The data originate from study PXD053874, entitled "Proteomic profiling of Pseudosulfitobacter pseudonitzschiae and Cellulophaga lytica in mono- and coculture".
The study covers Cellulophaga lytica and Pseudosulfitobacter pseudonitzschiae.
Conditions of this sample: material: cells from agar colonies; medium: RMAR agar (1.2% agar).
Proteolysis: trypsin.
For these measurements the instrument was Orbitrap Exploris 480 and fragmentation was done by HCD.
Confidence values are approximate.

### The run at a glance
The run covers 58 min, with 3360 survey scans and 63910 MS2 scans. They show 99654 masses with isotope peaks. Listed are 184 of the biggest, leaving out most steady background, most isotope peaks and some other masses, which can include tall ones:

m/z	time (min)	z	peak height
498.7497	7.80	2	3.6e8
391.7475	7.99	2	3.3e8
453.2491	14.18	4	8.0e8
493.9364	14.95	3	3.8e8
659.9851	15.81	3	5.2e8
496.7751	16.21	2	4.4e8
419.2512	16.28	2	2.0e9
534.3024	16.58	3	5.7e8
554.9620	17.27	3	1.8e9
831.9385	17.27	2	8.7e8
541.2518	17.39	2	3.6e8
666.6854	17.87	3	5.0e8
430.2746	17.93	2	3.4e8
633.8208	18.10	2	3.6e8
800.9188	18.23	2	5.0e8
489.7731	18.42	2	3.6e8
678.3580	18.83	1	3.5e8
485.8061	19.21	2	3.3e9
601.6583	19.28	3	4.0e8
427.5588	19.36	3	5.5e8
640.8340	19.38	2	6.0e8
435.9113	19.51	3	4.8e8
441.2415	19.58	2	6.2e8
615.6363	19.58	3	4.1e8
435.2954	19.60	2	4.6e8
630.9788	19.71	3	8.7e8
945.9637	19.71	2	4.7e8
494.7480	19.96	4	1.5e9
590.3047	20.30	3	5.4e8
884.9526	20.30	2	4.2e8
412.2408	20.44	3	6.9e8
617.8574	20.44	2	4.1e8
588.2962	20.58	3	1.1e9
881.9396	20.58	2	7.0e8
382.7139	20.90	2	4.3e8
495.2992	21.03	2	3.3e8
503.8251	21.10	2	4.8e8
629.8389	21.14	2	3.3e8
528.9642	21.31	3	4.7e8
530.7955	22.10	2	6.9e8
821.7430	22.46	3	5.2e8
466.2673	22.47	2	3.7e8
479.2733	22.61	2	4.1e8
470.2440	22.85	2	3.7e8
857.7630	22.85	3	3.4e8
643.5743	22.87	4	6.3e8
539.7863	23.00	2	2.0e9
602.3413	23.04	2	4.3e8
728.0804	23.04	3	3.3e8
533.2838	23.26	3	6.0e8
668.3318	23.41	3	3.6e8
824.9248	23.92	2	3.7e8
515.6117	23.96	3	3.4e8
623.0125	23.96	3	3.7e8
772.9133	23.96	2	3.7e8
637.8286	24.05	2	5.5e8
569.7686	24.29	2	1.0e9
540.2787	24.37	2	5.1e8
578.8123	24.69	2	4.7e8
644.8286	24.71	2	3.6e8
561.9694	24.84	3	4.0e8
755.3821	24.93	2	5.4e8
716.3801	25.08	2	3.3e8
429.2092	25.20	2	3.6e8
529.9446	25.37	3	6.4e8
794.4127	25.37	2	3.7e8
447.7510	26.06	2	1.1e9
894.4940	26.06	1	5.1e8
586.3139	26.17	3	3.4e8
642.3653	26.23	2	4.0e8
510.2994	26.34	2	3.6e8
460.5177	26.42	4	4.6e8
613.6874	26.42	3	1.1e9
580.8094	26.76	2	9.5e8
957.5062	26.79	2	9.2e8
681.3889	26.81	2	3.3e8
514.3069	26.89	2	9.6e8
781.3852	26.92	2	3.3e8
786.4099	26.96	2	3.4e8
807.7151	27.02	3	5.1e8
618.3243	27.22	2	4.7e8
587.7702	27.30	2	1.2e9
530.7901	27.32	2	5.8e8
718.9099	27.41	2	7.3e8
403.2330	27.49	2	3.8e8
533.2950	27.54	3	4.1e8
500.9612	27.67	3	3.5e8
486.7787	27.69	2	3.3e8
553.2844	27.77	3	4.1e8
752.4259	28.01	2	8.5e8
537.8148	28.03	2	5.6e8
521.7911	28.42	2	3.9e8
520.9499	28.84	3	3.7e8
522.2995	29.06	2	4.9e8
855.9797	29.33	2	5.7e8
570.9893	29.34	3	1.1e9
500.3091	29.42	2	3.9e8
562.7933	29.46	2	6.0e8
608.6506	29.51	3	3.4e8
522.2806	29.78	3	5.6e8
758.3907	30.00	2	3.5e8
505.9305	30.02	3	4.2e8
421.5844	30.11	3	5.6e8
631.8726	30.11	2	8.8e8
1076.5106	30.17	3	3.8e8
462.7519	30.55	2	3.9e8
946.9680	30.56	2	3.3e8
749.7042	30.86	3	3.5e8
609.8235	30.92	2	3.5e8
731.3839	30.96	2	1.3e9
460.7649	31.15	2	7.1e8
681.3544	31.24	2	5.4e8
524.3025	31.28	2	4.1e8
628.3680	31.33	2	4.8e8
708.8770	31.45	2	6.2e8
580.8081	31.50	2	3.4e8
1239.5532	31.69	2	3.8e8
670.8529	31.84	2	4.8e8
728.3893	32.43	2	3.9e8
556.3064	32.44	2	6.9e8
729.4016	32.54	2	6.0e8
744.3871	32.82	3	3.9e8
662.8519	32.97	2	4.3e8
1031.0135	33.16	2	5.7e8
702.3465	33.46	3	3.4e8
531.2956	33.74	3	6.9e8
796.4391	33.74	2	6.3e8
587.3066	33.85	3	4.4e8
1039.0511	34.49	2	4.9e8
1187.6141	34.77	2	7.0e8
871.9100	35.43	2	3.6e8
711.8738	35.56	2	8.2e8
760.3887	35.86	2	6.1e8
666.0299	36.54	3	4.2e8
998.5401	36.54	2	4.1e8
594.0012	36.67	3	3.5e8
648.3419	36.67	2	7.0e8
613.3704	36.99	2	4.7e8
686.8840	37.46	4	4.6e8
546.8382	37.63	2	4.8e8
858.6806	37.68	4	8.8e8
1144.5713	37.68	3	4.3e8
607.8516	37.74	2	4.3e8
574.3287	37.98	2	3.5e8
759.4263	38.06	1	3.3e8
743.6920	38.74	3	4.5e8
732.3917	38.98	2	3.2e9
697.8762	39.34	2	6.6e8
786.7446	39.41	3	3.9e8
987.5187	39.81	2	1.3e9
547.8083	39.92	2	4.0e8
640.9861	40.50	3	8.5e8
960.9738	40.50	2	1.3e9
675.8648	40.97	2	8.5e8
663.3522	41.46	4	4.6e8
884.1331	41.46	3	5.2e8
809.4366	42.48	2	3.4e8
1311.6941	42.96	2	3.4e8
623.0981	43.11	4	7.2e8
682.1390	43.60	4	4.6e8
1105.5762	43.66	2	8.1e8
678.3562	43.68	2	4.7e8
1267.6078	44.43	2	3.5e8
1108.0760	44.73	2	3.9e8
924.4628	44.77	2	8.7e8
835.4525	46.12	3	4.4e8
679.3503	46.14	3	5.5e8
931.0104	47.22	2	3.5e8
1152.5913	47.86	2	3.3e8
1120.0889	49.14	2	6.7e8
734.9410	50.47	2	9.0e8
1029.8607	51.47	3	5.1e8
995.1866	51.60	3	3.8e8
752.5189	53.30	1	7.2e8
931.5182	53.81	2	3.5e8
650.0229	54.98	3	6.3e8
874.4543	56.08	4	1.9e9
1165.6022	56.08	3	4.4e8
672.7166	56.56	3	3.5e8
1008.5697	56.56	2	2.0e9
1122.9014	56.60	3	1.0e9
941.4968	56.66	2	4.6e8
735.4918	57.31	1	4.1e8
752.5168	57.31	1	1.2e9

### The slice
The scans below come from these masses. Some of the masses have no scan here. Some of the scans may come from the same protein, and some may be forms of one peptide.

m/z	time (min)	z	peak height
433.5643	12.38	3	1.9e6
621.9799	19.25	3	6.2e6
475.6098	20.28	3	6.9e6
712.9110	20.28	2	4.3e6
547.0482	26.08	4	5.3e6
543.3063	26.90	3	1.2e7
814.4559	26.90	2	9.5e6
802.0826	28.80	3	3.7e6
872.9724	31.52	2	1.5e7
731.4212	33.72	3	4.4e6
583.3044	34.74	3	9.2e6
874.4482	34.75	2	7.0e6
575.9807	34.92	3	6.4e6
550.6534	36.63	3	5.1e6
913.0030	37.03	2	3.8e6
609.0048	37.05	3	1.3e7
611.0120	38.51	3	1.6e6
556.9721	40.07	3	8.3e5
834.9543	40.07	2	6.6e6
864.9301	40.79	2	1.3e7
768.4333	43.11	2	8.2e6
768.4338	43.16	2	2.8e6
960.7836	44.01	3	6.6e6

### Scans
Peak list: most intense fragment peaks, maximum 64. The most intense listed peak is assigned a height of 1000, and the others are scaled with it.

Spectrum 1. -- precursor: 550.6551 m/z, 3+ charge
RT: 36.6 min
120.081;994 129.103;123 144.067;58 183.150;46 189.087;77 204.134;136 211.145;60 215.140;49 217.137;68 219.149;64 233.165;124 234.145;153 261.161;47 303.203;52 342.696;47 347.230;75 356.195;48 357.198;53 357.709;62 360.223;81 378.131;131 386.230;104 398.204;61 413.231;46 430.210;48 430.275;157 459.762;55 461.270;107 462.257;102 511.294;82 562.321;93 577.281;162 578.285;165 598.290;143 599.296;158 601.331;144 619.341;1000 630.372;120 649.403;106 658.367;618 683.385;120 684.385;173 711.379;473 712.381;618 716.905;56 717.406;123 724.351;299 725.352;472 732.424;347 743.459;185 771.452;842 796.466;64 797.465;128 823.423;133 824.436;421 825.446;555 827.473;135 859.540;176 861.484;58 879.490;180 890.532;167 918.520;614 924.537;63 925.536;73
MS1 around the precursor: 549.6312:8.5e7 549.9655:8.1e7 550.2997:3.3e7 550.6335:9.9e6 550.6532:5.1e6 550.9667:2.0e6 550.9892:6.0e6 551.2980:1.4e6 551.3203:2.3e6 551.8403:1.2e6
Putative peptide: RPIGSFLFLGTTGVGK (probable)
Source protein: Chaperone protein ClpB (clpB, F0R9X4)
Interpreted peaks:
- 204.134: y2+ +GK
- 303.203: y3+ +V
- 360.223: y4+ +G
- 461.270: y5+ +T
- 562.321: y6+ +T
- 619.341: y7+ +G
- 732.424: y8+ +L
- 879.490: y9+ +F
- 511.294: b5+
- 658.367: b6+ +F
- 771.452: b7+ +L
- 386.230: b7++
- 918.520: b8+ +F
- 459.762: b8++
- 129.103: y1-H2O+
- 601.331: y7-H2O+
- 357.709: y8-H2O++
- 861.484: y9-H2O+
- 630.372: a6+
- 743.459: a7+
- 183.150: int PI-CO
- 211.145: int PI
- 233.165: int FL-CO
- 261.161: int FL
- 120.081: immonium F
Likely co-fragmented peptide: DTGRPALIVFDDLSK (3+, m/z 549.63): y2+ 234.145, y3+ 347.230, y4+ 462.257, y5+ 577.281, b6+ 598.290, b7+ 711.379, y6+ 724.351, y7+ 823.423

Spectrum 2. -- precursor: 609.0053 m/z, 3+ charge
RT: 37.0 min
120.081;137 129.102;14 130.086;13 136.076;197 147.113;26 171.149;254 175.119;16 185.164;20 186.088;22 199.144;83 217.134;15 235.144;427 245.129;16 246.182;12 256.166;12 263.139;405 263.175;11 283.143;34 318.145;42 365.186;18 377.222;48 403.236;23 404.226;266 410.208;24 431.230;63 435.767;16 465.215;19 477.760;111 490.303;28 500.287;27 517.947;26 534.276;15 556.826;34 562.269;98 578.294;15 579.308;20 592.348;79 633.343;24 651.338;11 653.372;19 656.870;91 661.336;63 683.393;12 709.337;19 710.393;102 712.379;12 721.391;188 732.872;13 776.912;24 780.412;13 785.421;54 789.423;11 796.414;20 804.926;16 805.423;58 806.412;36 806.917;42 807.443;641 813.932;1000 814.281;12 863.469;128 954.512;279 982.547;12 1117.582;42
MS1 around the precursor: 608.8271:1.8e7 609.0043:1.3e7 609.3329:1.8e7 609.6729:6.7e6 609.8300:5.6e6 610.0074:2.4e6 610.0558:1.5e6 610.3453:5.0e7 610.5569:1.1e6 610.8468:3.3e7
Putative peptide: VVGQEEAIEAVANAIRR (secure)
Source protein: Chaperone protein ClpB (clpB, F0R9X4)
Interpreted peaks:
- 175.119: y1+ +R
- 435.767: y8++
- 500.287: y9++ +E
- 556.826: y10++ +I
- 592.348: y11++ +A
- 656.870: y12++ +E
- 721.391: y13++ +E
- 785.421: y14++ +Q
- 813.932: y15++ +G
- 863.469: y16++ +V
- 199.144: b2+ +VV
- 256.166: b3+ +G
- 683.393: y6-NH3+
- 982.547: y9-NH3+
- 712.379: y13-H2O++
- 776.912: y14-NH3++
- 804.926: y15-H2O++
- 805.423: y15-NH3++
- 171.149: a2+
Likely co-fragmented peptide: VYFPGYIMVK (2+, m/z 608.83): y1+ 147.113, y2+ 246.182, b2+ 263.139, y3+ 377.222, b3+ 410.208, y4+ 490.303, y5+ 653.372, y6+ 710.393, y7+ 807.443, y8+ 954.512, y9+ 1117.582

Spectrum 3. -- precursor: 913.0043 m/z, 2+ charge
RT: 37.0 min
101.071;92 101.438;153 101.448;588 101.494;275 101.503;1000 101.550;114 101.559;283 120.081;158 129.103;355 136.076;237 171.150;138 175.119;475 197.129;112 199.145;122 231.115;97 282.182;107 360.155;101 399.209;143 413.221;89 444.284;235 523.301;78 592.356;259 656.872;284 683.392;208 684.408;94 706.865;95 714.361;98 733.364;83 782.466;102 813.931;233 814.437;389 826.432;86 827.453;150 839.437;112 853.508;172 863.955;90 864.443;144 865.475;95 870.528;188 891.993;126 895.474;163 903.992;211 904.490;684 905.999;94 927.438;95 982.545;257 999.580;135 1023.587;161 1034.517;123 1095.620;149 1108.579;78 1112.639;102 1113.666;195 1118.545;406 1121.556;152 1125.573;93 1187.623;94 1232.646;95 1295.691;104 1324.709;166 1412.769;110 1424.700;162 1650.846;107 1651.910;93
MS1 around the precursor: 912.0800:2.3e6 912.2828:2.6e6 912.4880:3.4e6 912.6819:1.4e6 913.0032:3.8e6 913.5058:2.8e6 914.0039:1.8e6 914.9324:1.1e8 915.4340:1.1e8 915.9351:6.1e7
Same neutral mass as scan 2, in a different charge state and at about the same time. The peaks in common include scan 2's b2+, y1+, y11++, y12++ and y15++.
Putative peptide: VVGQEEAIEAVANAIRR (secure)
Source protein: Chaperone protein ClpB (clpB, F0R9X4)
Interpreted peaks:
- 175.119: y1+ +R
- 870.528: y8+
- 999.580: y9+ +E
- 1112.639: y10+ +I
- 592.356: y11++ +A
- 656.872: y12++ +E
- 813.931: y15++ +GQE
- 199.145: b2+ +VV
- 826.432: b8+
- 1125.573: b11+ +EAV
- 683.392: y6-NH3+
- 782.466: y7-NH3+
- 853.508: y8-NH3+
- 982.545: y9-NH3+
- 1095.620: y10-NH3+
- 1295.691: y12-NH3+
- 171.150: a2+
- 903.992: precursor-H2O++
- 904.490: precursor-NH3++
- 101.071: immonium Q
- 814.437: y15++ isotope

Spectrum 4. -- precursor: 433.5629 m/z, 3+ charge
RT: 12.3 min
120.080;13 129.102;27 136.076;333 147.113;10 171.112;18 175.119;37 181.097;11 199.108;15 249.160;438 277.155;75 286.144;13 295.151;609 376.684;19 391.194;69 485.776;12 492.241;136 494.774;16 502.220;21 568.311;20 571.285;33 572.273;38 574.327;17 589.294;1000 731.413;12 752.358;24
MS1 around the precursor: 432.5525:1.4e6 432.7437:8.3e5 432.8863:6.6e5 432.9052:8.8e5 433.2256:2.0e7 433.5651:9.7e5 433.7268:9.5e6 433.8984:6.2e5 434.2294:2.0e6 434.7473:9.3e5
Putative peptide: YFEKDKALER (probable)
Source protein: Chaperone protein ClpB (clpB, F0R9X4)
Interpreted peaks:
- 175.119: y1+ +R
- 731.413: y6+
- 494.774: y8++ +EK
- 568.311: y9++ +F
- 485.776: y8-H2O++
- 120.080: immonium F
- 136.076: immonium Y

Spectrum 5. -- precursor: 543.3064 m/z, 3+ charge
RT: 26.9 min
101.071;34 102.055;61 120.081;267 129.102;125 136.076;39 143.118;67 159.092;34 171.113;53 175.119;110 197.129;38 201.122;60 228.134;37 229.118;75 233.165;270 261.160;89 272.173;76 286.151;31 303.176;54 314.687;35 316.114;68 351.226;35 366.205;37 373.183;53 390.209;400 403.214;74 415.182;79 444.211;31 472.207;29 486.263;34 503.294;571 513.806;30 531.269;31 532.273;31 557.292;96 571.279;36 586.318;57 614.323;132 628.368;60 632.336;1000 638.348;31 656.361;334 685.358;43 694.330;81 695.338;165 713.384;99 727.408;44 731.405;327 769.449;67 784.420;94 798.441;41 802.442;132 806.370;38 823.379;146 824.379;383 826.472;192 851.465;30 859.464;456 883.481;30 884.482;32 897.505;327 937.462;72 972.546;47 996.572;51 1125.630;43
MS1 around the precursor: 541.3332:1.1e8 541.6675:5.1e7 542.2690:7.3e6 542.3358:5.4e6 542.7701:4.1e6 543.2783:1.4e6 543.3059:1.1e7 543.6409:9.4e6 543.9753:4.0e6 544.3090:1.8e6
Putative peptide: IKDEAVIGAVELSQR (secure)
Source protein: Chaperone protein ClpB (clpB, F0R9X4)
Interpreted peaks:
- 175.119: y1+ +R
- 303.176: y2+ +Q
- 390.209: y3+ +S
- 503.294: y4+ +L
- 632.336: y5+ +E
- 731.405: y6+ +V
- 366.205: y6++
- 802.442: y7+ +A
- 859.464: y8+ +G
- 972.546: y9+ +I
- 557.292: b5+
- 656.361: b6+ +V
- 769.449: b7+ +I
- 826.472: b8+ +G
- 897.505: b9+ +A
- 996.572: b10+ +V
- 286.151: y2-NH3+
- 373.183: y3-NH3+
- 614.323: y5-H2O+
- 685.358: y13-NH3++
- 638.348: b6-H2O+
- 628.368: a6+
- 143.118: int AV-CO
- 171.113: int AV
- 201.122: int LS
- 228.134: int GAV
- 229.118: int VE
- 316.114: int DEA
- 415.182: int DEAV
- 444.211: int KDEA
- 101.071: immonium Q
- 102.055: immonium E
Likely co-fragmented peptide: FLEYQPMR (2+, m/z 542.27): b2+ 261.160, y3+ 403.214, y4+ 531.269, y5+ 694.330, y6+ 823.379

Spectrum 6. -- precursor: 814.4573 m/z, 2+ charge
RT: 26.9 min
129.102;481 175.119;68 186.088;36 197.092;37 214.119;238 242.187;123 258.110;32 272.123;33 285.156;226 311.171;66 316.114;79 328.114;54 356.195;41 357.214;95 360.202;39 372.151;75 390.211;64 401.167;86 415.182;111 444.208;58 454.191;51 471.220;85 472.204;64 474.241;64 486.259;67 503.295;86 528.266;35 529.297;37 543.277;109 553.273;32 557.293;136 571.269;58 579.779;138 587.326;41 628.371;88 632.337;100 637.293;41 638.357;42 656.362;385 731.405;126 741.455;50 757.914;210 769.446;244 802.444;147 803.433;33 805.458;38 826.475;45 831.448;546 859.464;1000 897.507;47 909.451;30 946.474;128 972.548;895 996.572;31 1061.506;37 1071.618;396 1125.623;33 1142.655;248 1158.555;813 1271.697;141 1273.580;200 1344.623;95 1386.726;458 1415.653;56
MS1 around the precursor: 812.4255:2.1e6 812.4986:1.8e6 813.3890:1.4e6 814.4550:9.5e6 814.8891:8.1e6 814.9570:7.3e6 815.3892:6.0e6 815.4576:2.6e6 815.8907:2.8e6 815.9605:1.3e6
Same neutral mass as scan 5, in a different charge state and at about the same time. The peaks in common include scan 5's y1+, y3+, y4+, y5+, y6+, y7+, y8+ and y9+.
Putative peptide: IKDEAVIGAVELSQR (secure)
Source protein: Chaperone protein ClpB (clpB, F0R9X4)
Interpreted peaks:
- 175.119: y1+ +R
- 390.211: y3+ +SQ
- 503.295: y4+ +L
- 632.337: y5+ +E
- 731.405: y6+ +V
- 802.444: y7+ +A
- 859.464: y8+ +G
- 972.548: y9+ +I
- 1071.618: y10+ +V
- 1142.655: y11+ +A
- 1271.697: y12+ +E
- 1386.726: y13+ +D
- 757.914: y14++ +K
- 242.187: b2+ +IK
- 357.214: b3+ +D
- 486.259: b4+ +E
- 557.293: b5+ +A
- 656.362: b6+ +V
- 769.446: b7+ +I
- 826.475: b8+ +G
- 897.507: b9+ +A
- 996.572: b10+ +V
- 1125.623: b11+ +E
- 638.357: b6-H2O+
- 529.297: a5+
- 628.371: a6+
- 741.455: a7+
- 805.458: precursor-H2O++
- 316.114: int DEA
- 415.182: int DEAV
- 444.208: int KDEA
Likely co-fragmented peptide: VNAADPDDPFLNGQR (2+, m/z 814.89): b2+ 214.119, b3+ 285.156, b4+ 356.195, y3+ 360.202, b5+ 471.220, y4+ 474.241, y5+ 587.326, y7+ 831.448, y8+ 946.474, y9+ 1061.506, y10+ 1158.555, y11+ 1273.580, y12+ 1344.623, y13+ 1415.653

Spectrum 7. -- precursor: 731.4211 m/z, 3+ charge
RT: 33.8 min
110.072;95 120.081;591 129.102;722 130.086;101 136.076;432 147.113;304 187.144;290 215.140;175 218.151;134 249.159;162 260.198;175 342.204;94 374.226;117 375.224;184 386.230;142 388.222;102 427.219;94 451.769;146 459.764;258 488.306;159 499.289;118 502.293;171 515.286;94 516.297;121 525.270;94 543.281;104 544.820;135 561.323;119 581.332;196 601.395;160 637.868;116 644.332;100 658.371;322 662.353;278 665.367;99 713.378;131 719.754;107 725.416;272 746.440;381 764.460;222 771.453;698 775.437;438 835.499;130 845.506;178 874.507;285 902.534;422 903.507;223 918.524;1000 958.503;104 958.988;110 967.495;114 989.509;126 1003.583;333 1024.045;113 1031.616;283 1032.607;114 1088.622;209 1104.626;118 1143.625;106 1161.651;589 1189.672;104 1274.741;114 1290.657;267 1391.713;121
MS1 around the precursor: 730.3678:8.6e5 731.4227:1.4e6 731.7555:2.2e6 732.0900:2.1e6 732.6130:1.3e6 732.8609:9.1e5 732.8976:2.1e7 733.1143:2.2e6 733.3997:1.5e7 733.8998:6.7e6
Relative to scan 1, this peptide measures about 542.30 Da heavier. The peaks in common include scan 1's b6+, b7+, b7++, b8+ and b8++. Moved by the same mass: scan 1's y2+ to 746.440 (y7+ here), y3+ to 845.506 (y8+ here), y4+ to 902.534 (y9+ here), y5+ to 1003.583 (y10+ here), y6+ to 1104.626 (y11+ here).
Putative peptide: RPIGSFLFLGTTGVGKTELAK (secure)
Source protein: Chaperone protein ClpB (clpB, F0R9X4)
Interpreted peaks:
- 147.113: y1+ +K
- 218.151: y2+ +A
- 561.323: y5+ +TEL
- 746.440: y7+ +GK
- 845.506: y8+ +V
- 902.534: y9+ +G
- 451.769: y9++
- 1003.583: y10+ +T
- 502.293: y10++
- 1104.626: y11+ +T
- 1161.651: y12+ +G
- 581.332: y12++
- 1274.741: y13+ +L
- 637.868: y13++
- 658.371: b6+
- 771.453: b7+ +L
- 386.230: b7++
- 918.524: b8+ +F
- 459.764: b8++
- 1031.616: b9+ +L
- 516.297: b9++
- 1088.622: b10+ +G
- 544.820: b10++
- 1189.672: b11+ +T
- 129.102: y1-H2O+
- 130.086: y1-NH3+
- 1143.625: y12-H2O+
- 665.367: b13-H2O++
- 725.416: precursor-H2O+++
- 120.081: immonium F

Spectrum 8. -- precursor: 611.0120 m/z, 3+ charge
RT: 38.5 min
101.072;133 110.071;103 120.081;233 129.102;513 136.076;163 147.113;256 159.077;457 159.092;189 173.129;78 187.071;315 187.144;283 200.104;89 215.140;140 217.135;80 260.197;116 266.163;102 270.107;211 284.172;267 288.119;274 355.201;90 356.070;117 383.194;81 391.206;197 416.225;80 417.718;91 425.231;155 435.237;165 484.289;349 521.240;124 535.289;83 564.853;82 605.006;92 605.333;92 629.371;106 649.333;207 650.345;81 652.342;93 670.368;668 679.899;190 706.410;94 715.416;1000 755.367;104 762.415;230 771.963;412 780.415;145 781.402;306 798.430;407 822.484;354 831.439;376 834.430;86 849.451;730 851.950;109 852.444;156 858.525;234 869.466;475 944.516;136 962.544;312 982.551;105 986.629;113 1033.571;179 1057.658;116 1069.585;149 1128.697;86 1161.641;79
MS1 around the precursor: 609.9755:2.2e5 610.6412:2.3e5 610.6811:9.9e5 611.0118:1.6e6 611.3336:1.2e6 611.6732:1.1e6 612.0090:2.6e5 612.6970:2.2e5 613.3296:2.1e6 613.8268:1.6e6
Putative peptide: DATIATEAAKTDVLGLLK isolated at M+1 (secure)
Source protein: Chaperone protein ClpB (clpB, F0R9X4)
Interpreted peaks:
- 147.113: y1+ +K
- 260.197: y2+ +L
- 187.144: y3++ +L
- 858.525: y8+
- 986.629: y9+ +K
- 1057.658: y10+ +A
- 1128.697: y11+ +A
- 564.853: y11++
- 629.371: y12++ +E
- 679.899: y13++ +T
- 715.416: y14++ +A
- 771.963: y15++ +I
- 822.484: y16++ +T
- 187.071: b2+ +DA
- 288.119: b3+ +T
- 129.102: y1-H2O+
- 706.410: y14-H2O++
- 270.107: b3-H2O+
- 383.194: b4-H2O+
- 755.367: b8-H2O+
- 159.077: a2+
- 605.006: precursor-NH3+++

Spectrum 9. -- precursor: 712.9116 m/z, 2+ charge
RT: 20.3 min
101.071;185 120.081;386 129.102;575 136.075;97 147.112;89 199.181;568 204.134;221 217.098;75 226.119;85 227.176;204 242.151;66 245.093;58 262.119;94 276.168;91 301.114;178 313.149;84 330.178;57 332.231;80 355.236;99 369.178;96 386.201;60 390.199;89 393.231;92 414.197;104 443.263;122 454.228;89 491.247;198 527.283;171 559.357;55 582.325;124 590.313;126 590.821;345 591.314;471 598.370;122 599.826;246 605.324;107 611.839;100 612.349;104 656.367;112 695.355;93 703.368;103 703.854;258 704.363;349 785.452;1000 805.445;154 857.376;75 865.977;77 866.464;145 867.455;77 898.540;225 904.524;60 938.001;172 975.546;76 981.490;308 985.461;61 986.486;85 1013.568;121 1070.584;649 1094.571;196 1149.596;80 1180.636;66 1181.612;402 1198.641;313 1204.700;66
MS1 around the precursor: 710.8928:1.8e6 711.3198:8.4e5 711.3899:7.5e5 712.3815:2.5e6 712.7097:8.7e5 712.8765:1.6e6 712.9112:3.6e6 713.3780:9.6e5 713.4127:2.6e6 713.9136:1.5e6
Putative peptide: IIQGDIPENLKGK (secure)
Source protein: Chaperone protein ClpB (clpB, F0R9X4)
Interpreted peaks:
- 147.112: y1+ +K
- 204.134: y2+ +G
- 332.231: y3+ +K
- 559.357: y5+ +NL
- 785.452: y7+ +PE
- 393.231: y7++
- 898.540: y8+ +I
- 1013.568: y9+ +D
- 1070.584: y10+ +G
- 1198.641: y11+ +Q
- 599.826: y11++
- 656.367: y12++ +I
- 227.176: b2+ +II
- 355.236: b3+ +Q
- 527.283: b5+ +GD
- 866.464: b8+ +IPE
- 129.102: y1-H2O+
- 1180.636: y11-H2O+
- 1181.612: y11-NH3+
- 590.821: y11-H2O++
- 591.314: y11-NH3++
- 199.181: a2+
- 242.151: int IQ
- 301.114: int QGD
- 414.197: int IQGD
- 454.228: int IPEN
- 582.325: int PENLK
- 101.071: immonium Q

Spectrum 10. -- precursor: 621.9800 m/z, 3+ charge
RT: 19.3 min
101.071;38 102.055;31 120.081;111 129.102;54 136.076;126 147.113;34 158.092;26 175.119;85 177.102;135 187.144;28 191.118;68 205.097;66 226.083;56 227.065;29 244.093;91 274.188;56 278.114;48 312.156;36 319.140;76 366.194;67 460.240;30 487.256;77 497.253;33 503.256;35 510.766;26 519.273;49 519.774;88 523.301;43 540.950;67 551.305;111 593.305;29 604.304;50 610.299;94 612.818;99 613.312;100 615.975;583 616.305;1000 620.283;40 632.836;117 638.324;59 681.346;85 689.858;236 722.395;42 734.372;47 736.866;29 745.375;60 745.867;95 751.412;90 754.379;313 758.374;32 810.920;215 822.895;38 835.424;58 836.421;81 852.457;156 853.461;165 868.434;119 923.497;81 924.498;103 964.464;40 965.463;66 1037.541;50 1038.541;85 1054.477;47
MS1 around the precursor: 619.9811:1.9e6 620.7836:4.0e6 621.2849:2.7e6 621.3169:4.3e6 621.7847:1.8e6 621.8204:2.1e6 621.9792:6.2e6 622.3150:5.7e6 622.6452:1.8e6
Putative peptide: QDIENYKLEAERAER (secure)
Source protein: Chaperone protein ClpB (clpB, F0R9X4)
Interpreted peaks:
- 175.119: y1+ +R
- 366.194: y6++
- 487.256: y8++ +LE
- 551.305: y9++ +K
- 632.836: y10++ +Y
- 689.858: y11++ +N
- 754.379: y12++ +E
- 503.256: y12+++
- 810.920: y13++ +I
- 540.950: y13+++
- 868.434: y14++ +D
- 244.093: b2+ +QD
- 745.375: b12++
- 158.092: y1-NH3+
- 681.346: y11-NH3++
- 745.867: y12-NH3++
- 226.083: b2-H2O+
- 227.065: b2-NH3+
- 101.071: a1+
- 615.975: precursor-H2O+++
- 616.305: precursor-NH3+++
- 278.114: int NY
- 102.055: immonium E
- 136.076: immonium Y
Likely co-fragmented peptide: GFNATIDRYGK (2+, m/z 621.32): y1+ 147.113, b2+ 205.097, b3+ 319.140, y4+ 523.301, y5+ 638.324, y6+ 751.412, y7+ 852.457, y8+ 923.497, y9+ 1037.541

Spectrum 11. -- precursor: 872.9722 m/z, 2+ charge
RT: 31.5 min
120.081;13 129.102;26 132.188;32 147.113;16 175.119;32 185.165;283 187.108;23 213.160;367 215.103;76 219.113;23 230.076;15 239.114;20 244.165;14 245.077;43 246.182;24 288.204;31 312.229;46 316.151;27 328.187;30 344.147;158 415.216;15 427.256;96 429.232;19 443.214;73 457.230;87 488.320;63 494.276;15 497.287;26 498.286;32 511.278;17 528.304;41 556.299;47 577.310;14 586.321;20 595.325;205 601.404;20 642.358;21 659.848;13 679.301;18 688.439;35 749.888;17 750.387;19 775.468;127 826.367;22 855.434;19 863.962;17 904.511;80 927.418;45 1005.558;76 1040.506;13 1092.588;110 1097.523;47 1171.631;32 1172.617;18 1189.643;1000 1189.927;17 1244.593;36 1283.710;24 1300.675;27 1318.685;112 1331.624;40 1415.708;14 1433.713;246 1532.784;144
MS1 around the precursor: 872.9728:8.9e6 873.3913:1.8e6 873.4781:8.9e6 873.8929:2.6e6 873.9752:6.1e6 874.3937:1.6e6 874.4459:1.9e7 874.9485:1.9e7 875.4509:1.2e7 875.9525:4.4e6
Putative peptide: VIVDEPSTESSISILR (secure)
Source protein: Chaperone protein ClpB (clpB, F0R9X4)
Interpreted peaks:
- 175.119: y1+ +R
- 288.204: y2+ +L
- 488.320: y4+ +SI
- 601.404: y5+ +I
- 688.439: y6+ +S
- 775.468: y7+ +S
- 904.511: y8+ +E
- 1005.558: y9+ +T
- 1092.588: y10+ +S
- 1189.643: y11+ +P
- 595.325: y11++
- 1318.685: y12+ +E
- 659.848: y12++
- 1433.713: y13+ +D
- 1532.784: y14+ +V
- 213.160: b2+ +VI
- 312.229: b3+ +V
- 427.256: b4+ +D
- 556.299: b5+ +E
- 494.276: y9-H2O++
- 1171.631: y11-H2O+
- 1172.617: y11-NH3+
- 586.321: y11-H2O++
- 1300.675: y12-H2O+
- 1415.708: y13-H2O+
- 185.165: a2+
- 528.304: a5+
- 863.962: precursor-H2O++
- 187.108: int VD-CO
- 215.103: int VD
- 245.077: int DE
- 328.187: int IVD
- 344.147: int VDE
- 457.230: int IVDE

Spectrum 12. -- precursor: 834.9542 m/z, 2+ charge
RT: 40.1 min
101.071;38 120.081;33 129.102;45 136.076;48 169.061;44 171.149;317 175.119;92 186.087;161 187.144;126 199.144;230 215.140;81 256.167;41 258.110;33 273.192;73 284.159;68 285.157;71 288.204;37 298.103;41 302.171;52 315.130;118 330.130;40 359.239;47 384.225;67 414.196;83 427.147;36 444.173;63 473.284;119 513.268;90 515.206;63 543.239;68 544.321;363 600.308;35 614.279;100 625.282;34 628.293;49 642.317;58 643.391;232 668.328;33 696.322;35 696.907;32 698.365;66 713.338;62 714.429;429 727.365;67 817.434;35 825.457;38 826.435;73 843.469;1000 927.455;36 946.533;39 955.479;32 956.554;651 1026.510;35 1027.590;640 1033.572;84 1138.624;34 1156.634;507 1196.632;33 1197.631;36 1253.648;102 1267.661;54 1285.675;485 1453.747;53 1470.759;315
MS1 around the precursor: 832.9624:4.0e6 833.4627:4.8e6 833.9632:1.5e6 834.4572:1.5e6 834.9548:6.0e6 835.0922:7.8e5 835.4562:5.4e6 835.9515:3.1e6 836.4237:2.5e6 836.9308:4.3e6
Against scan 3, the neutral mass is about 156.10 Da lighter. The peaks in common include that scan's b2+, b8+ and y1+. Moved by the same mass: that scan's y8+ to 714.429 (y7+ here), y9+ to 843.469 (y8+ here), y10+ to 956.554 (y9+ here).
Putative peptide: VVGQEEAIEAVANAIR (secure)
Source protein: Chaperone protein ClpB (clpB, F0R9X4)
Interpreted peaks:
- 175.119: y1+ +R
- 288.204: y2+ +I
- 359.239: y3+ +A
- 473.284: y4+ +N
- 544.321: y5+ +A
- 643.391: y6+ +V
- 714.429: y7+ +A
- 843.469: y8+ +E
- 956.554: y9+ +I
- 1027.590: y10+ +A
- 1156.634: y11+ +E
- 1285.675: y12+ +E
- 1470.759: y14+ +GQ
- 199.144: b2+ +VV
- 256.167: b3+ +G
- 384.225: b4+ +Q
- 513.268: b5+ +E
- 826.435: b8+ +EAI
- 955.479: b9+ +E
- 1026.510: b10+ +A
- 825.457: y8-H2O+
- 1138.624: y11-H2O+
- 1267.661: y12-H2O+
- 698.365: y13-H2O++
- 727.365: y14-NH3++
- 625.282: b6-NH3+
- 696.322: b7-NH3+
- 171.149: a2+
- 186.087: int GQ
- 258.110: int QE
- 285.157: int VGQ
- 315.130: int GQE
- 330.130: int EEA
- 414.196: int VGQE
- 444.173: int GQEE
- 101.071: immonium Q

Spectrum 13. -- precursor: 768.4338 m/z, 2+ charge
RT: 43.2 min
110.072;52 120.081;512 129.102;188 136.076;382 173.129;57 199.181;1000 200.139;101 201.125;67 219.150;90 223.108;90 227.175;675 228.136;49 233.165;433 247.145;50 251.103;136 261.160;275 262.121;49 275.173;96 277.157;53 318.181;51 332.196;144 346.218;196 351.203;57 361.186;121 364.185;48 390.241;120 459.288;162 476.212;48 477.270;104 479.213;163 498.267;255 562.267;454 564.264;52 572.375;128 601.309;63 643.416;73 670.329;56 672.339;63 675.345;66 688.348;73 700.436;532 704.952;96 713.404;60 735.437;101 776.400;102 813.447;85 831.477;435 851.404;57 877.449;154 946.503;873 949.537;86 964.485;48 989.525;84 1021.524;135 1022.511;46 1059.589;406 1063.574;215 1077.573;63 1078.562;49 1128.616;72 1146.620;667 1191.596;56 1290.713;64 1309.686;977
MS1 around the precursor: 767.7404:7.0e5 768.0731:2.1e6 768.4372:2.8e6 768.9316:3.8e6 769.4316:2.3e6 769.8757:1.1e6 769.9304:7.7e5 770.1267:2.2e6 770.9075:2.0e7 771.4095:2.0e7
Putative peptide: IIYSLDMGALIAGAK (secure)
Source protein: Chaperone protein ClpB (clpB, F0R9X4)
Interpreted peaks:
- 275.173: y3+ +GAK
- 459.288: y5+ +IA
- 572.375: y6+ +L
- 643.416: y7+ +A
- 700.436: y8+ +G
- 831.477: y9+ +M
- 946.503: y10+ +D
- 1059.589: y11+ +L
- 1146.620: y12+ +S
- 1309.686: y13+ +Y
- 227.175: b2+ +II
- 390.241: b3+ +Y
- 477.270: b4+ +S
- 964.485: b9+
- 1077.573: b10+ +L
- 129.102: y1-H2O+
- 200.139: y2-H2O+
- 201.125: y2-NH3+
- 1128.616: y12-H2O+
- 199.181: a2+
- 223.108: int YS-CO
- 251.103: int YS
- 277.157: int IY
- 364.185: int IYS
- 479.213: int YSLD
- 136.076: immonium Y

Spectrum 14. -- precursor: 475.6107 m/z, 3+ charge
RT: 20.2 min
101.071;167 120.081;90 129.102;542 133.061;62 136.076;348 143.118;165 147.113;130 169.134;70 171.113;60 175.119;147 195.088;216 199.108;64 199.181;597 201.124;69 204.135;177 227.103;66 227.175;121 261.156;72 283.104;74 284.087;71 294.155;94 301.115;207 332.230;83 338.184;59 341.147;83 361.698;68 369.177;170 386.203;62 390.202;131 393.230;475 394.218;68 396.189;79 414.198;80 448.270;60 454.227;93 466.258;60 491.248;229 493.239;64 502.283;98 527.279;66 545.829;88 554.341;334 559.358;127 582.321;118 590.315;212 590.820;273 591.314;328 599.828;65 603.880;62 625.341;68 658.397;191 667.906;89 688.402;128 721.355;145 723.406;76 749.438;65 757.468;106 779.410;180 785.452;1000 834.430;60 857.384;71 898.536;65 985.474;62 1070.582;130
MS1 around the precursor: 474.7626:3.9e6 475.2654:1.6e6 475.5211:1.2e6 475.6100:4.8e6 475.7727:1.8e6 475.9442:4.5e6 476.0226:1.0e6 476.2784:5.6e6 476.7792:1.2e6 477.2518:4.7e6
Same neutral mass as scan 9, in a different charge state and at about the same time. Shared peaks include scan 9's y2+, y3+, y5+, y7+, y7++, y8+, y10+ and y11++.
Putative peptide: IIQGDIPENLKGK (secure)
Source protein: Chaperone protein ClpB (clpB, F0R9X4)
Interpreted peaks:
- 147.113: y1+ +K
- 204.135: y2+ +G
- 332.230: y3+ +K
- 559.358: y5+ +NL
- 688.402: y6+ +E
- 785.452: y7+ +P
- 393.230: y7++
- 898.536: y8+ +I
- 1070.582: y10+ +GD
- 599.828: y11++ +Q
- 227.175: b2+ +II
- 527.279: b5+ +QGD
- 129.102: y1-H2O+
- 590.820: y11-H2O++
- 591.314: y11-NH3++
- 199.181: a2+
- 301.115: int QGD
- 341.147: int PEN
- 414.198: int IQGD
- 454.227: int IPEN
- 101.071: immonium Q

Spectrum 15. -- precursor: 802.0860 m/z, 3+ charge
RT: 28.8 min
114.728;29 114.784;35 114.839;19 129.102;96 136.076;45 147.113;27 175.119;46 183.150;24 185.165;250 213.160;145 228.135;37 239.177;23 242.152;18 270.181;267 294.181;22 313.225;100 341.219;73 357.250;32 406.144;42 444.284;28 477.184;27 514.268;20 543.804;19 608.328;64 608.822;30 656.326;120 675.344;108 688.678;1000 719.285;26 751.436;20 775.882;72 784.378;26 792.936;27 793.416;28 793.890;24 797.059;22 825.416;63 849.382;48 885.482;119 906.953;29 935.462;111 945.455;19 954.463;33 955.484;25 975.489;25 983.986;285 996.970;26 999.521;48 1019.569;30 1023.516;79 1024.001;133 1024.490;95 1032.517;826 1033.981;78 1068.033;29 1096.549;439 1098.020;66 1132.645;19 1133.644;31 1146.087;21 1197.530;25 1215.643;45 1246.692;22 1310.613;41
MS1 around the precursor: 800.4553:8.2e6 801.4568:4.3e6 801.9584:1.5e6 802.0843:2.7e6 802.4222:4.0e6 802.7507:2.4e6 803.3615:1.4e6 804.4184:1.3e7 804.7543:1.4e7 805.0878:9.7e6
Putative peptide: LVGAPPGYVGYDEGGQLTEAVRR (secure)
Source protein: Chaperone protein ClpB (clpB, F0R9X4)
Interpreted peaks:
- 175.119: y1+ +R
- 543.804: y10++
- 1215.643: y11+ +E
- 608.328: y11++
- 775.882: y14++ +GYD
- 825.416: y15++ +V
- 906.953: y16++ +Y
- 935.462: y17++ +G
- 983.986: y18++ +P
- 1032.517: y19++ +P
- 1068.033: y20++ +A
- 1096.549: y21++ +G
- 1146.087: y22++ +V
- 213.160: b2+ +LV
- 270.181: b3+ +G
- 341.219: b4+ +A
- 1023.516: y19-H2O++
- 1024.001: y19-NH3++
- 185.165: a2+
- 313.225: a4+
- 228.135: int VGA
- 242.152: int QL
- 514.268: int PPGYV
- 136.076: immonium Y

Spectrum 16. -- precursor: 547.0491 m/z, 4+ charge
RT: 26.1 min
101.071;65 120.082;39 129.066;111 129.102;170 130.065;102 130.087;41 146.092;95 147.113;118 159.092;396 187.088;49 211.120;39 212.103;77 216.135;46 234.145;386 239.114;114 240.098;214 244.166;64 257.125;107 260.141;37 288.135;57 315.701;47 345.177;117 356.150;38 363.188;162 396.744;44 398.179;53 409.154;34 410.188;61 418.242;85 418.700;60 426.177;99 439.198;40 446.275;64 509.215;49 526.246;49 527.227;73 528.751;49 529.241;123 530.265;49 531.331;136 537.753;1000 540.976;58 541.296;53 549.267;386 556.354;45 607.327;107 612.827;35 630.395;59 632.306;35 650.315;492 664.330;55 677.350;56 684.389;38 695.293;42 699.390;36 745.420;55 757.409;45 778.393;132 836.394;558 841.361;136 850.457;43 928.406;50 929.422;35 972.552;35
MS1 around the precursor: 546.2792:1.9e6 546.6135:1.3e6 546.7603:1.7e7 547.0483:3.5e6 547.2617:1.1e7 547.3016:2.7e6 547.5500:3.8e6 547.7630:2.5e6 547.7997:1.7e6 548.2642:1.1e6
Putative peptide: LRMEINSKPEELDVLDRK (probable)
Source protein: Chaperone protein ClpB (clpB, F0R9X4)
Interpreted peaks:
- 147.113: y1+ +K
- 418.242: y3+ +DR
- 531.331: y4+ +L
- 630.395: y5+ +V
- 315.701: y5++
- 745.420: y6+ +D
- 607.327: y10++
- 757.409: b6+
- 778.393: b13++
- 129.102: y1-H2O+
- 130.087: y1-NH3+

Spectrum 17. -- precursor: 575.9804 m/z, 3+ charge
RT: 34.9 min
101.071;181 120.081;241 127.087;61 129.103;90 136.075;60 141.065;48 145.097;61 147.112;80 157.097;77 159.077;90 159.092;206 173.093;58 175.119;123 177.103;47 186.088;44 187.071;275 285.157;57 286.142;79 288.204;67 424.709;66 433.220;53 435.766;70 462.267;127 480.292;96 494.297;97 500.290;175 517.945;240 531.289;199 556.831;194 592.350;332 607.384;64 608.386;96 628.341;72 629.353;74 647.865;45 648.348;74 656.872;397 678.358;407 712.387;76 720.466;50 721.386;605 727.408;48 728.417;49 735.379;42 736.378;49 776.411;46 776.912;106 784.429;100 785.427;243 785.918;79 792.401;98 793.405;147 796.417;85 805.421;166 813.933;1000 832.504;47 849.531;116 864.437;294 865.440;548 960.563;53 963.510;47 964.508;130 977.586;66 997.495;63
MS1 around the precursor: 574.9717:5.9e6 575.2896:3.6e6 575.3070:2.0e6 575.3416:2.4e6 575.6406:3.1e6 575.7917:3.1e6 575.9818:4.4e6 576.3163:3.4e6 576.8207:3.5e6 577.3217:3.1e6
Compared with scan 3, this peptide measures about 99.07 Da lighter. Recurring here: that scan's y1+, y11++, y12++ and y15++.
Putative peptide: VGQEEAIEAVANAIRR (secure)
Source protein: Chaperone protein ClpB (clpB, F0R9X4)
Interpreted peaks:
- 175.119: y1+ +R
- 435.766: y8++
- 500.290: y9++ +E
- 556.831: y10++ +I
- 592.350: y11++ +A
- 656.872: y12++ +E
- 721.386: y13++ +E
- 785.427: y14++ +Q
- 813.933: y15++ +G
- 157.097: b2+ +VG
- 285.157: b3+ +Q
- 776.411: b15++
- 647.865: y12-H2O++
- 712.387: y13-H2O++
- 776.912: y14-NH3++
- 805.421: y15-NH3++
- 129.103: a2+
- 186.088: int GQ
- 101.071: immonium Q

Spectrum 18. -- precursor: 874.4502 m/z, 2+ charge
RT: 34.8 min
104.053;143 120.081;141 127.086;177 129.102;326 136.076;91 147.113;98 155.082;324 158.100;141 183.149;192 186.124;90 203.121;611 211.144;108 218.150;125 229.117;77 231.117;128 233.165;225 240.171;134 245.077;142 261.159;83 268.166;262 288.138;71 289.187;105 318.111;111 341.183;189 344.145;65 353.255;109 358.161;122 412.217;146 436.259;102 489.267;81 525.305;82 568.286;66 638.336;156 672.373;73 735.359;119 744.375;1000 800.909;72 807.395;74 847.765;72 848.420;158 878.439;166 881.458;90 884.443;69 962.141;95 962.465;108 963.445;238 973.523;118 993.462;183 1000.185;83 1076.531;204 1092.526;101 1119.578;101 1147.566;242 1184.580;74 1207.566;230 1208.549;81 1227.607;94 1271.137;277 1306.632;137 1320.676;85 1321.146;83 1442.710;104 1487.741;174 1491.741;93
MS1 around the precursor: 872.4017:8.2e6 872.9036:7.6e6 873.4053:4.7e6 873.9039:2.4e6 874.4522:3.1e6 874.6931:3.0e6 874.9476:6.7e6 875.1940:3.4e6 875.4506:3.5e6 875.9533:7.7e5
Putative peptide: FLPDKAIDLMDEAAAK (secure)
Source protein: Chaperone protein ClpB (clpB, F0R9X4)
Interpreted peaks:
- 147.113: y1+ +K
- 218.150: y2+ +A
- 289.187: y3+ +A
- 489.267: y5+ +EA
- 848.420: y8+ +LMD
- 963.445: y9+ +D
- 1076.531: y10+ +I
- 1147.566: y11+ +A
- 638.336: y12++ +K
- 1487.741: y14+ +PD
- 744.375: y14++
- 800.909: y15++ +L
- 261.159: b2+ +FL
- 672.373: b6+
- 129.102: y1-H2O+
- 233.165: a2+
- 341.183: int PDK
- 412.217: int PDKA
- 525.305: int PDKAI
- 104.053: immonium M
- 120.081: immonium F
Likely co-fragmented peptide: MVGPIIDEVSSEYEGKAVVGKVDVDANQEFAAK (4+, m/z 874.44): b2+ 231.117, b3+ 288.138, y4+ 436.259, y7+ 807.395, y8+ 878.439, y9+ 993.462, y10+ 1092.526, y11+ 1207.566, y12+ 1306.632, y14+ 1491.741

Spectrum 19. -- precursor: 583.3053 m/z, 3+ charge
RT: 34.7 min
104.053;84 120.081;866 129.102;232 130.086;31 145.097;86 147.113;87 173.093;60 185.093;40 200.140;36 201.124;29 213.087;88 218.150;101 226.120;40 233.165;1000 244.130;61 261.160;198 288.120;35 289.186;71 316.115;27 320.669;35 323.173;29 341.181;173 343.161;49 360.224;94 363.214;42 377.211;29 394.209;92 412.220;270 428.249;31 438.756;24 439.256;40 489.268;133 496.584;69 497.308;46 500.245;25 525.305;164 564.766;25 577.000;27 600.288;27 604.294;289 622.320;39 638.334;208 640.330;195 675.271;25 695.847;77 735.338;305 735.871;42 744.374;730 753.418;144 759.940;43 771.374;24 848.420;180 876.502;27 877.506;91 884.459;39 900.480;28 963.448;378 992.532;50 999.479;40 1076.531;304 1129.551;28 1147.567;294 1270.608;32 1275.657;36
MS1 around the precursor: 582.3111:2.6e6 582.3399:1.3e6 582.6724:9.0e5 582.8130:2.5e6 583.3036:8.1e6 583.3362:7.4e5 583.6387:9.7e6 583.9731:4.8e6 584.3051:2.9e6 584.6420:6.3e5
Same neutral mass as scan 18, at another charge and at about the same time. Shared peaks include that scan's y3+, y5+, y8+, y9+, y10+, y11+, y12++ and y14++.
Putative peptide: FLPDKAIDLMDEAAAK (secure)
Source protein: Chaperone protein ClpB (clpB, F0R9X4)
Interpreted peaks:
- 147.113: y1+ +K
- 218.150: y2+ +A
- 289.186: y3+ +A
- 145.097: y3++
- 360.224: y4+ +A
- 489.268: y5+ +E
- 604.294: y6+ +D
- 735.338: y7+ +M
- 848.420: y8+ +L
- 963.448: y9+ +D
- 1076.531: y10+ +I
- 1147.567: y11+ +A
- 1275.657: y12+ +K
- 638.334: y12++
- 695.847: y13++ +D
- 744.374: y14++ +P
- 496.584: y14+++
- 261.160: b2+ +FL
- 900.480: b8+
- 129.102: y1-H2O+
- 130.086: y1-NH3+
- 200.140: y2-H2O+
- 201.124: y2-NH3+
- 1129.551: y11-H2O+
- 233.165: a2+
- 185.093: int PD-CO
- 213.087: int PD
- 244.130: int DK
- 316.115: int DEA
- 341.181: int PDK
- 343.161: int EAAA
- 412.220: int PDKA
- 428.249: int DKAI
- 525.305: int PDKAI
- 640.330: int PDKAID
- 104.053: immonium M
- 120.081: immonium F

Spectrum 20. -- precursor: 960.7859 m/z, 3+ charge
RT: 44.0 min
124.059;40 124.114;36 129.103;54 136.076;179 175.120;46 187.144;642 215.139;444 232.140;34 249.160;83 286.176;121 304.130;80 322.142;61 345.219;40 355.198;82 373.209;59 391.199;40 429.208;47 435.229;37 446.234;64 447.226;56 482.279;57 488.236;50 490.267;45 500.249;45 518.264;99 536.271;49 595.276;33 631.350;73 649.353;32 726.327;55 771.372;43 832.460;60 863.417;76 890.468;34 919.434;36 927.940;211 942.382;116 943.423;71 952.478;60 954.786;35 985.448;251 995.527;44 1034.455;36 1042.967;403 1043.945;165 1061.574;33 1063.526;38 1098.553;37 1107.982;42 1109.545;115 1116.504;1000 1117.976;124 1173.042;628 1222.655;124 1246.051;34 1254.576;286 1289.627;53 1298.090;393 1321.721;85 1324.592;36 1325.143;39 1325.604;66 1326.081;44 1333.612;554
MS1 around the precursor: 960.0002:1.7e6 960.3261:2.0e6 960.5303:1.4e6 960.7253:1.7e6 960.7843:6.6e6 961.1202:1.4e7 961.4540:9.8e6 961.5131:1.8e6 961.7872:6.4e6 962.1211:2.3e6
Putative peptide: TLASYLFDDENALTRIDMSEYQER (secure)
Source protein: Chaperone protein ClpB (clpB, F0R9X4)
Interpreted peaks:
- 175.120: y1+ +R
- 595.276: y4+ +YQE
- 863.417: y14++
- 927.940: y15++ +E
- 985.448: y16++ +D
- 1042.967: y17++ +D
- 1116.504: y18++ +F
- 1173.042: y19++ +L
- 1254.576: y20++ +Y
- 1298.090: y21++ +S
- 1333.612: y22++ +A
- 215.139: b2+ +TL
- 286.176: b3+ +A
- 373.209: b4+ +S
- 536.271: b5+ +Y
- 649.353: b6+ +L
- 919.434: y15-NH3++
- 1034.455: y17-NH3++
- 1107.982: y18-NH3++
- 1246.051: y20-NH3++
- 1324.592: y22-H2O++
- 355.198: b4-H2O+
- 518.264: b5-H2O+
- 631.350: b6-H2O+
- 187.144: a2+
- 954.786: precursor-H2O+++
- 304.130: int ASY-H2O
- 322.142: int ASY
- 136.076: immonium Y
Likely co-fragmented peptide: TTGLDIVLNYTTAIGANGK (2+, m/z 961.51): y5+ 446.234, b5+ 488.236, y9+ 832.460, y13+ 1321.721

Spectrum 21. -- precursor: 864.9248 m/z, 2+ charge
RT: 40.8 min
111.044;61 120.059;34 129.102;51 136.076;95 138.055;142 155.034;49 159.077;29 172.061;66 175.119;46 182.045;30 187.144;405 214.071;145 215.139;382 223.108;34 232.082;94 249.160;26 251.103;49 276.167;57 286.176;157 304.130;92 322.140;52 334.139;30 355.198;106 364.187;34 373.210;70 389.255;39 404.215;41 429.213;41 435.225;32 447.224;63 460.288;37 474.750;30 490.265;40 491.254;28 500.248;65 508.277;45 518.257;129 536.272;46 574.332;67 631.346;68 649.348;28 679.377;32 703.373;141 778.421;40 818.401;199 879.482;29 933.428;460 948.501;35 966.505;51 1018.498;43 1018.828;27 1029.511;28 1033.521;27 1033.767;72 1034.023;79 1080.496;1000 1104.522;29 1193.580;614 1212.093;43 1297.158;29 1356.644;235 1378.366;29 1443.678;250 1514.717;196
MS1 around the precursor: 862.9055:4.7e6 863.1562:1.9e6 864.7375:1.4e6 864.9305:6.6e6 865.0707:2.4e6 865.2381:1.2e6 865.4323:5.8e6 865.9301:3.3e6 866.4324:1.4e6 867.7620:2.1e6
Compared with scan 20, the neutral mass is about 1151.50 Da lighter. The peaks in common include that scan's b2+, b3+, b4+, b5+ and y1+.
Putative peptide: TLASYLFDDENALTR (secure)
Source protein: Chaperone protein ClpB (clpB, F0R9X4)
Interpreted peaks:
- 175.119: y1+ +R
- 276.167: y2+ +T
- 389.255: y3+ +L
- 460.288: y4+ +A
- 574.332: y5+ +N
- 703.373: y6+ +E
- 818.401: y7+ +D
- 933.428: y8+ +D
- 1080.496: y9+ +F
- 1193.580: y10+ +L
- 1356.644: y11+ +Y
- 1443.678: y12+ +S
- 1514.717: y13+ +A
- 215.139: b2+ +TL
- 286.176: b3+ +A
- 373.210: b4+ +S
- 536.272: b5+ +Y
- 355.198: b4-H2O+
- 518.257: b5-H2O+
- 631.346: b6-H2O+
- 778.421: b7-H2O+
- 187.144: a2+
- 508.277: a5+
- 159.077: int AS
- 223.108: int SY-CO
- 251.103: int SY
- 304.130: int ASY-H2O
- 322.140: int ASY
- 364.187: int SYL
- 435.225: int LASY
- 136.076: immonium Y

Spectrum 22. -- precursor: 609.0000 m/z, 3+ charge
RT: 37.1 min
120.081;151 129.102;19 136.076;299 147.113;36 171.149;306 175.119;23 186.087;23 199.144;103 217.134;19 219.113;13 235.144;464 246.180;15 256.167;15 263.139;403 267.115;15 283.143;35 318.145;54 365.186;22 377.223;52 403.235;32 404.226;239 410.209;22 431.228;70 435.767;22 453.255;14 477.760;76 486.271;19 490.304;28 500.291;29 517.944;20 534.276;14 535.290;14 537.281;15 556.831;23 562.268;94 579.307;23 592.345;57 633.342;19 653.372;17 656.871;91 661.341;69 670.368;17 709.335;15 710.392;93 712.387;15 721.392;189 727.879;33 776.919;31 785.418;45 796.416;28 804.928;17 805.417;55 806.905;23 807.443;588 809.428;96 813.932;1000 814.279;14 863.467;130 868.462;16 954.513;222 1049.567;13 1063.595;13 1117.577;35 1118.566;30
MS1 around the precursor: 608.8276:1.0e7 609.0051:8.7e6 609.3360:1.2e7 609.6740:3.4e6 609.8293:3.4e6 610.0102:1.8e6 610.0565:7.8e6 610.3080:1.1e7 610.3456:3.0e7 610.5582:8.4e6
The same neutral mass as scan 3, in a different charge state and at about the same time. Recurring here: scan 3's b2+, y1+, y11++, y12++ and y15++.
Putative peptide: VVGQEEAIEAVANAIRR (probable)
Source protein: Chaperone protein ClpB (clpB, F0R9X4)
Interpreted peaks:
- 175.119: y1+ +R
- 435.767: y8++
- 500.291: y9++ +E
- 556.831: y10++ +I
- 592.345: y11++ +A
- 656.871: y12++ +E
- 721.392: y13++ +E
- 785.418: y14++ +Q
- 813.932: y15++ +G
- 863.467: y16++ +V
- 199.144: b2+ +VV
- 256.167: b3+ +G
- 712.387: y13-H2O++
- 804.928: y15-H2O++
- 805.417: y15-NH3++
- 171.149: a2+
Likely co-fragmented peptide: VYFPGYIMVK (2+, m/z 608.83): y1+ 147.113, y2+ 246.180, b2+ 263.139, y3+ 377.223, b3+ 410.209, y4+ 490.304, y5+ 653.372, y6+ 710.392, y7+ 807.443, y8+ 954.513, y9+ 1117.577

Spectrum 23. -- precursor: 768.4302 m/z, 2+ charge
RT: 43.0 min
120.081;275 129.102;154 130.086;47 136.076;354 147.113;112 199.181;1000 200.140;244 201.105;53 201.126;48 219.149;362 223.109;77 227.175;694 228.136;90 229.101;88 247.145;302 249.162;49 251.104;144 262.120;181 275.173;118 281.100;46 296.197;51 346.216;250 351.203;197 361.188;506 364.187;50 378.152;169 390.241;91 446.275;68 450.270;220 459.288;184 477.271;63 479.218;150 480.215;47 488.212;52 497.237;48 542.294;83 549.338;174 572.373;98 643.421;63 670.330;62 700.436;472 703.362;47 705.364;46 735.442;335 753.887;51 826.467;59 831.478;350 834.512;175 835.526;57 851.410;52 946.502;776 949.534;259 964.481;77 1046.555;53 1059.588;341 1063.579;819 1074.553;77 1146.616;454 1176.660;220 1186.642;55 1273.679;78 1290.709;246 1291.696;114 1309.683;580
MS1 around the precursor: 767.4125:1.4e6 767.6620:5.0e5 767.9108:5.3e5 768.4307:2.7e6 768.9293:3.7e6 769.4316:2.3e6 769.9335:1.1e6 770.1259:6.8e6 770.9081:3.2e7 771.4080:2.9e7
The same precursor as scan 13 and at about the same time. Shared peaks include scan 13's y6+, y7+, y8+, y9+, y10+, y11+, y12+ and y13+.
Putative peptide: IIYSLDMGALIAGAK (secure)
Source protein: Chaperone protein ClpB (clpB, F0R9X4)
Interpreted peaks:
- 147.113: y1+ +K
- 275.173: y3+ +GA
- 459.288: y5+ +IA
- 572.373: y6+ +L
- 643.421: y7+ +A
- 700.436: y8+ +G
- 831.478: y9+ +M
- 946.502: y10+ +D
- 1059.588: y11+ +L
- 1146.616: y12+ +S
- 1309.683: y13+ +Y
- 227.175: b2+ +II
- 390.241: b3+ +Y
- 477.271: b4+ +S
- 964.481: b9+
- 129.102: y1-H2O+
- 130.086: y1-NH3+
- 200.140: y2-H2O+
- 201.126: y2-NH3+
- 199.181: a2+
- 223.109: int YS-CO
- 251.104: int YS
- 364.187: int IYS
- 479.218: int YSLD
- 136.076: immonium Y

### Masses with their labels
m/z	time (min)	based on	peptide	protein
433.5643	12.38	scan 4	YFEKDKALER	clpB
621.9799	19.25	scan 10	QDIENYKLEAERAER	clpB
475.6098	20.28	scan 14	IIQGDIPENLKGK	clpB
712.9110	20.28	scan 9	IIQGDIPENLKGK	clpB
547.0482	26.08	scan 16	LRMEINSKPEELDVLDRK	clpB
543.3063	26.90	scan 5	IKDEAVIGAVELSQR	clpB
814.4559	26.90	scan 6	IKDEAVIGAVELSQR	clpB
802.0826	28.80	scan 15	LVGAPPGYVGYDEGGQLTEAVRR	clpB
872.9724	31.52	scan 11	VIVDEPSTESSISILR	clpB
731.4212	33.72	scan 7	RPIGSFLFLGTTGVGKTELAK	clpB
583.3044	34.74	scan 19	FLPDKAIDLMDEAAAK	clpB
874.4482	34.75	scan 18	FLPDKAIDLMDEAAAK	clpB
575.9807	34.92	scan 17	VGQEEAIEAVANAIRR	clpB
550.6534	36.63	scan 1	RPIGSFLFLGTTGVGK	clpB
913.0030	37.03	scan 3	VVGQEEAIEAVANAIRR	clpB
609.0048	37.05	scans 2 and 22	VVGQEEAIEAVANAIRR	clpB
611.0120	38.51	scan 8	DATIATEAAKTDVLGLLK isolated at M+1	clpB
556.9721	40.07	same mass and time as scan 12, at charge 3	VVGQEEAIEAVANAIR	clpB
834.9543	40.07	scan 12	VVGQEEAIEAVANAIR	clpB
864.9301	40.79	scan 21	TLASYLFDDENALTR	clpB
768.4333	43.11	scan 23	IIYSLDMGALIAGAK	clpB
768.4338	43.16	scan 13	IIYSLDMGALIAGAK	clpB
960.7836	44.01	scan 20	TLASYLFDDENALTRIDMSEYQER	clpB

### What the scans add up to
- Scans 1, 2, 3, 4, 5, 6, 7, 8, 9, 10, 11, 12, 13, 14, 15, 16, 17, 18, 19, 20, 21, 22 and 23: 17 peptides of Chaperone protein ClpB (clpB, F0R9X4). These scans cover residues 221-248, 320-329, 334-349, 363-377, 383-416, 472-486, 568-584, 594-638, 644-666 and 732-749 of its 862 residues.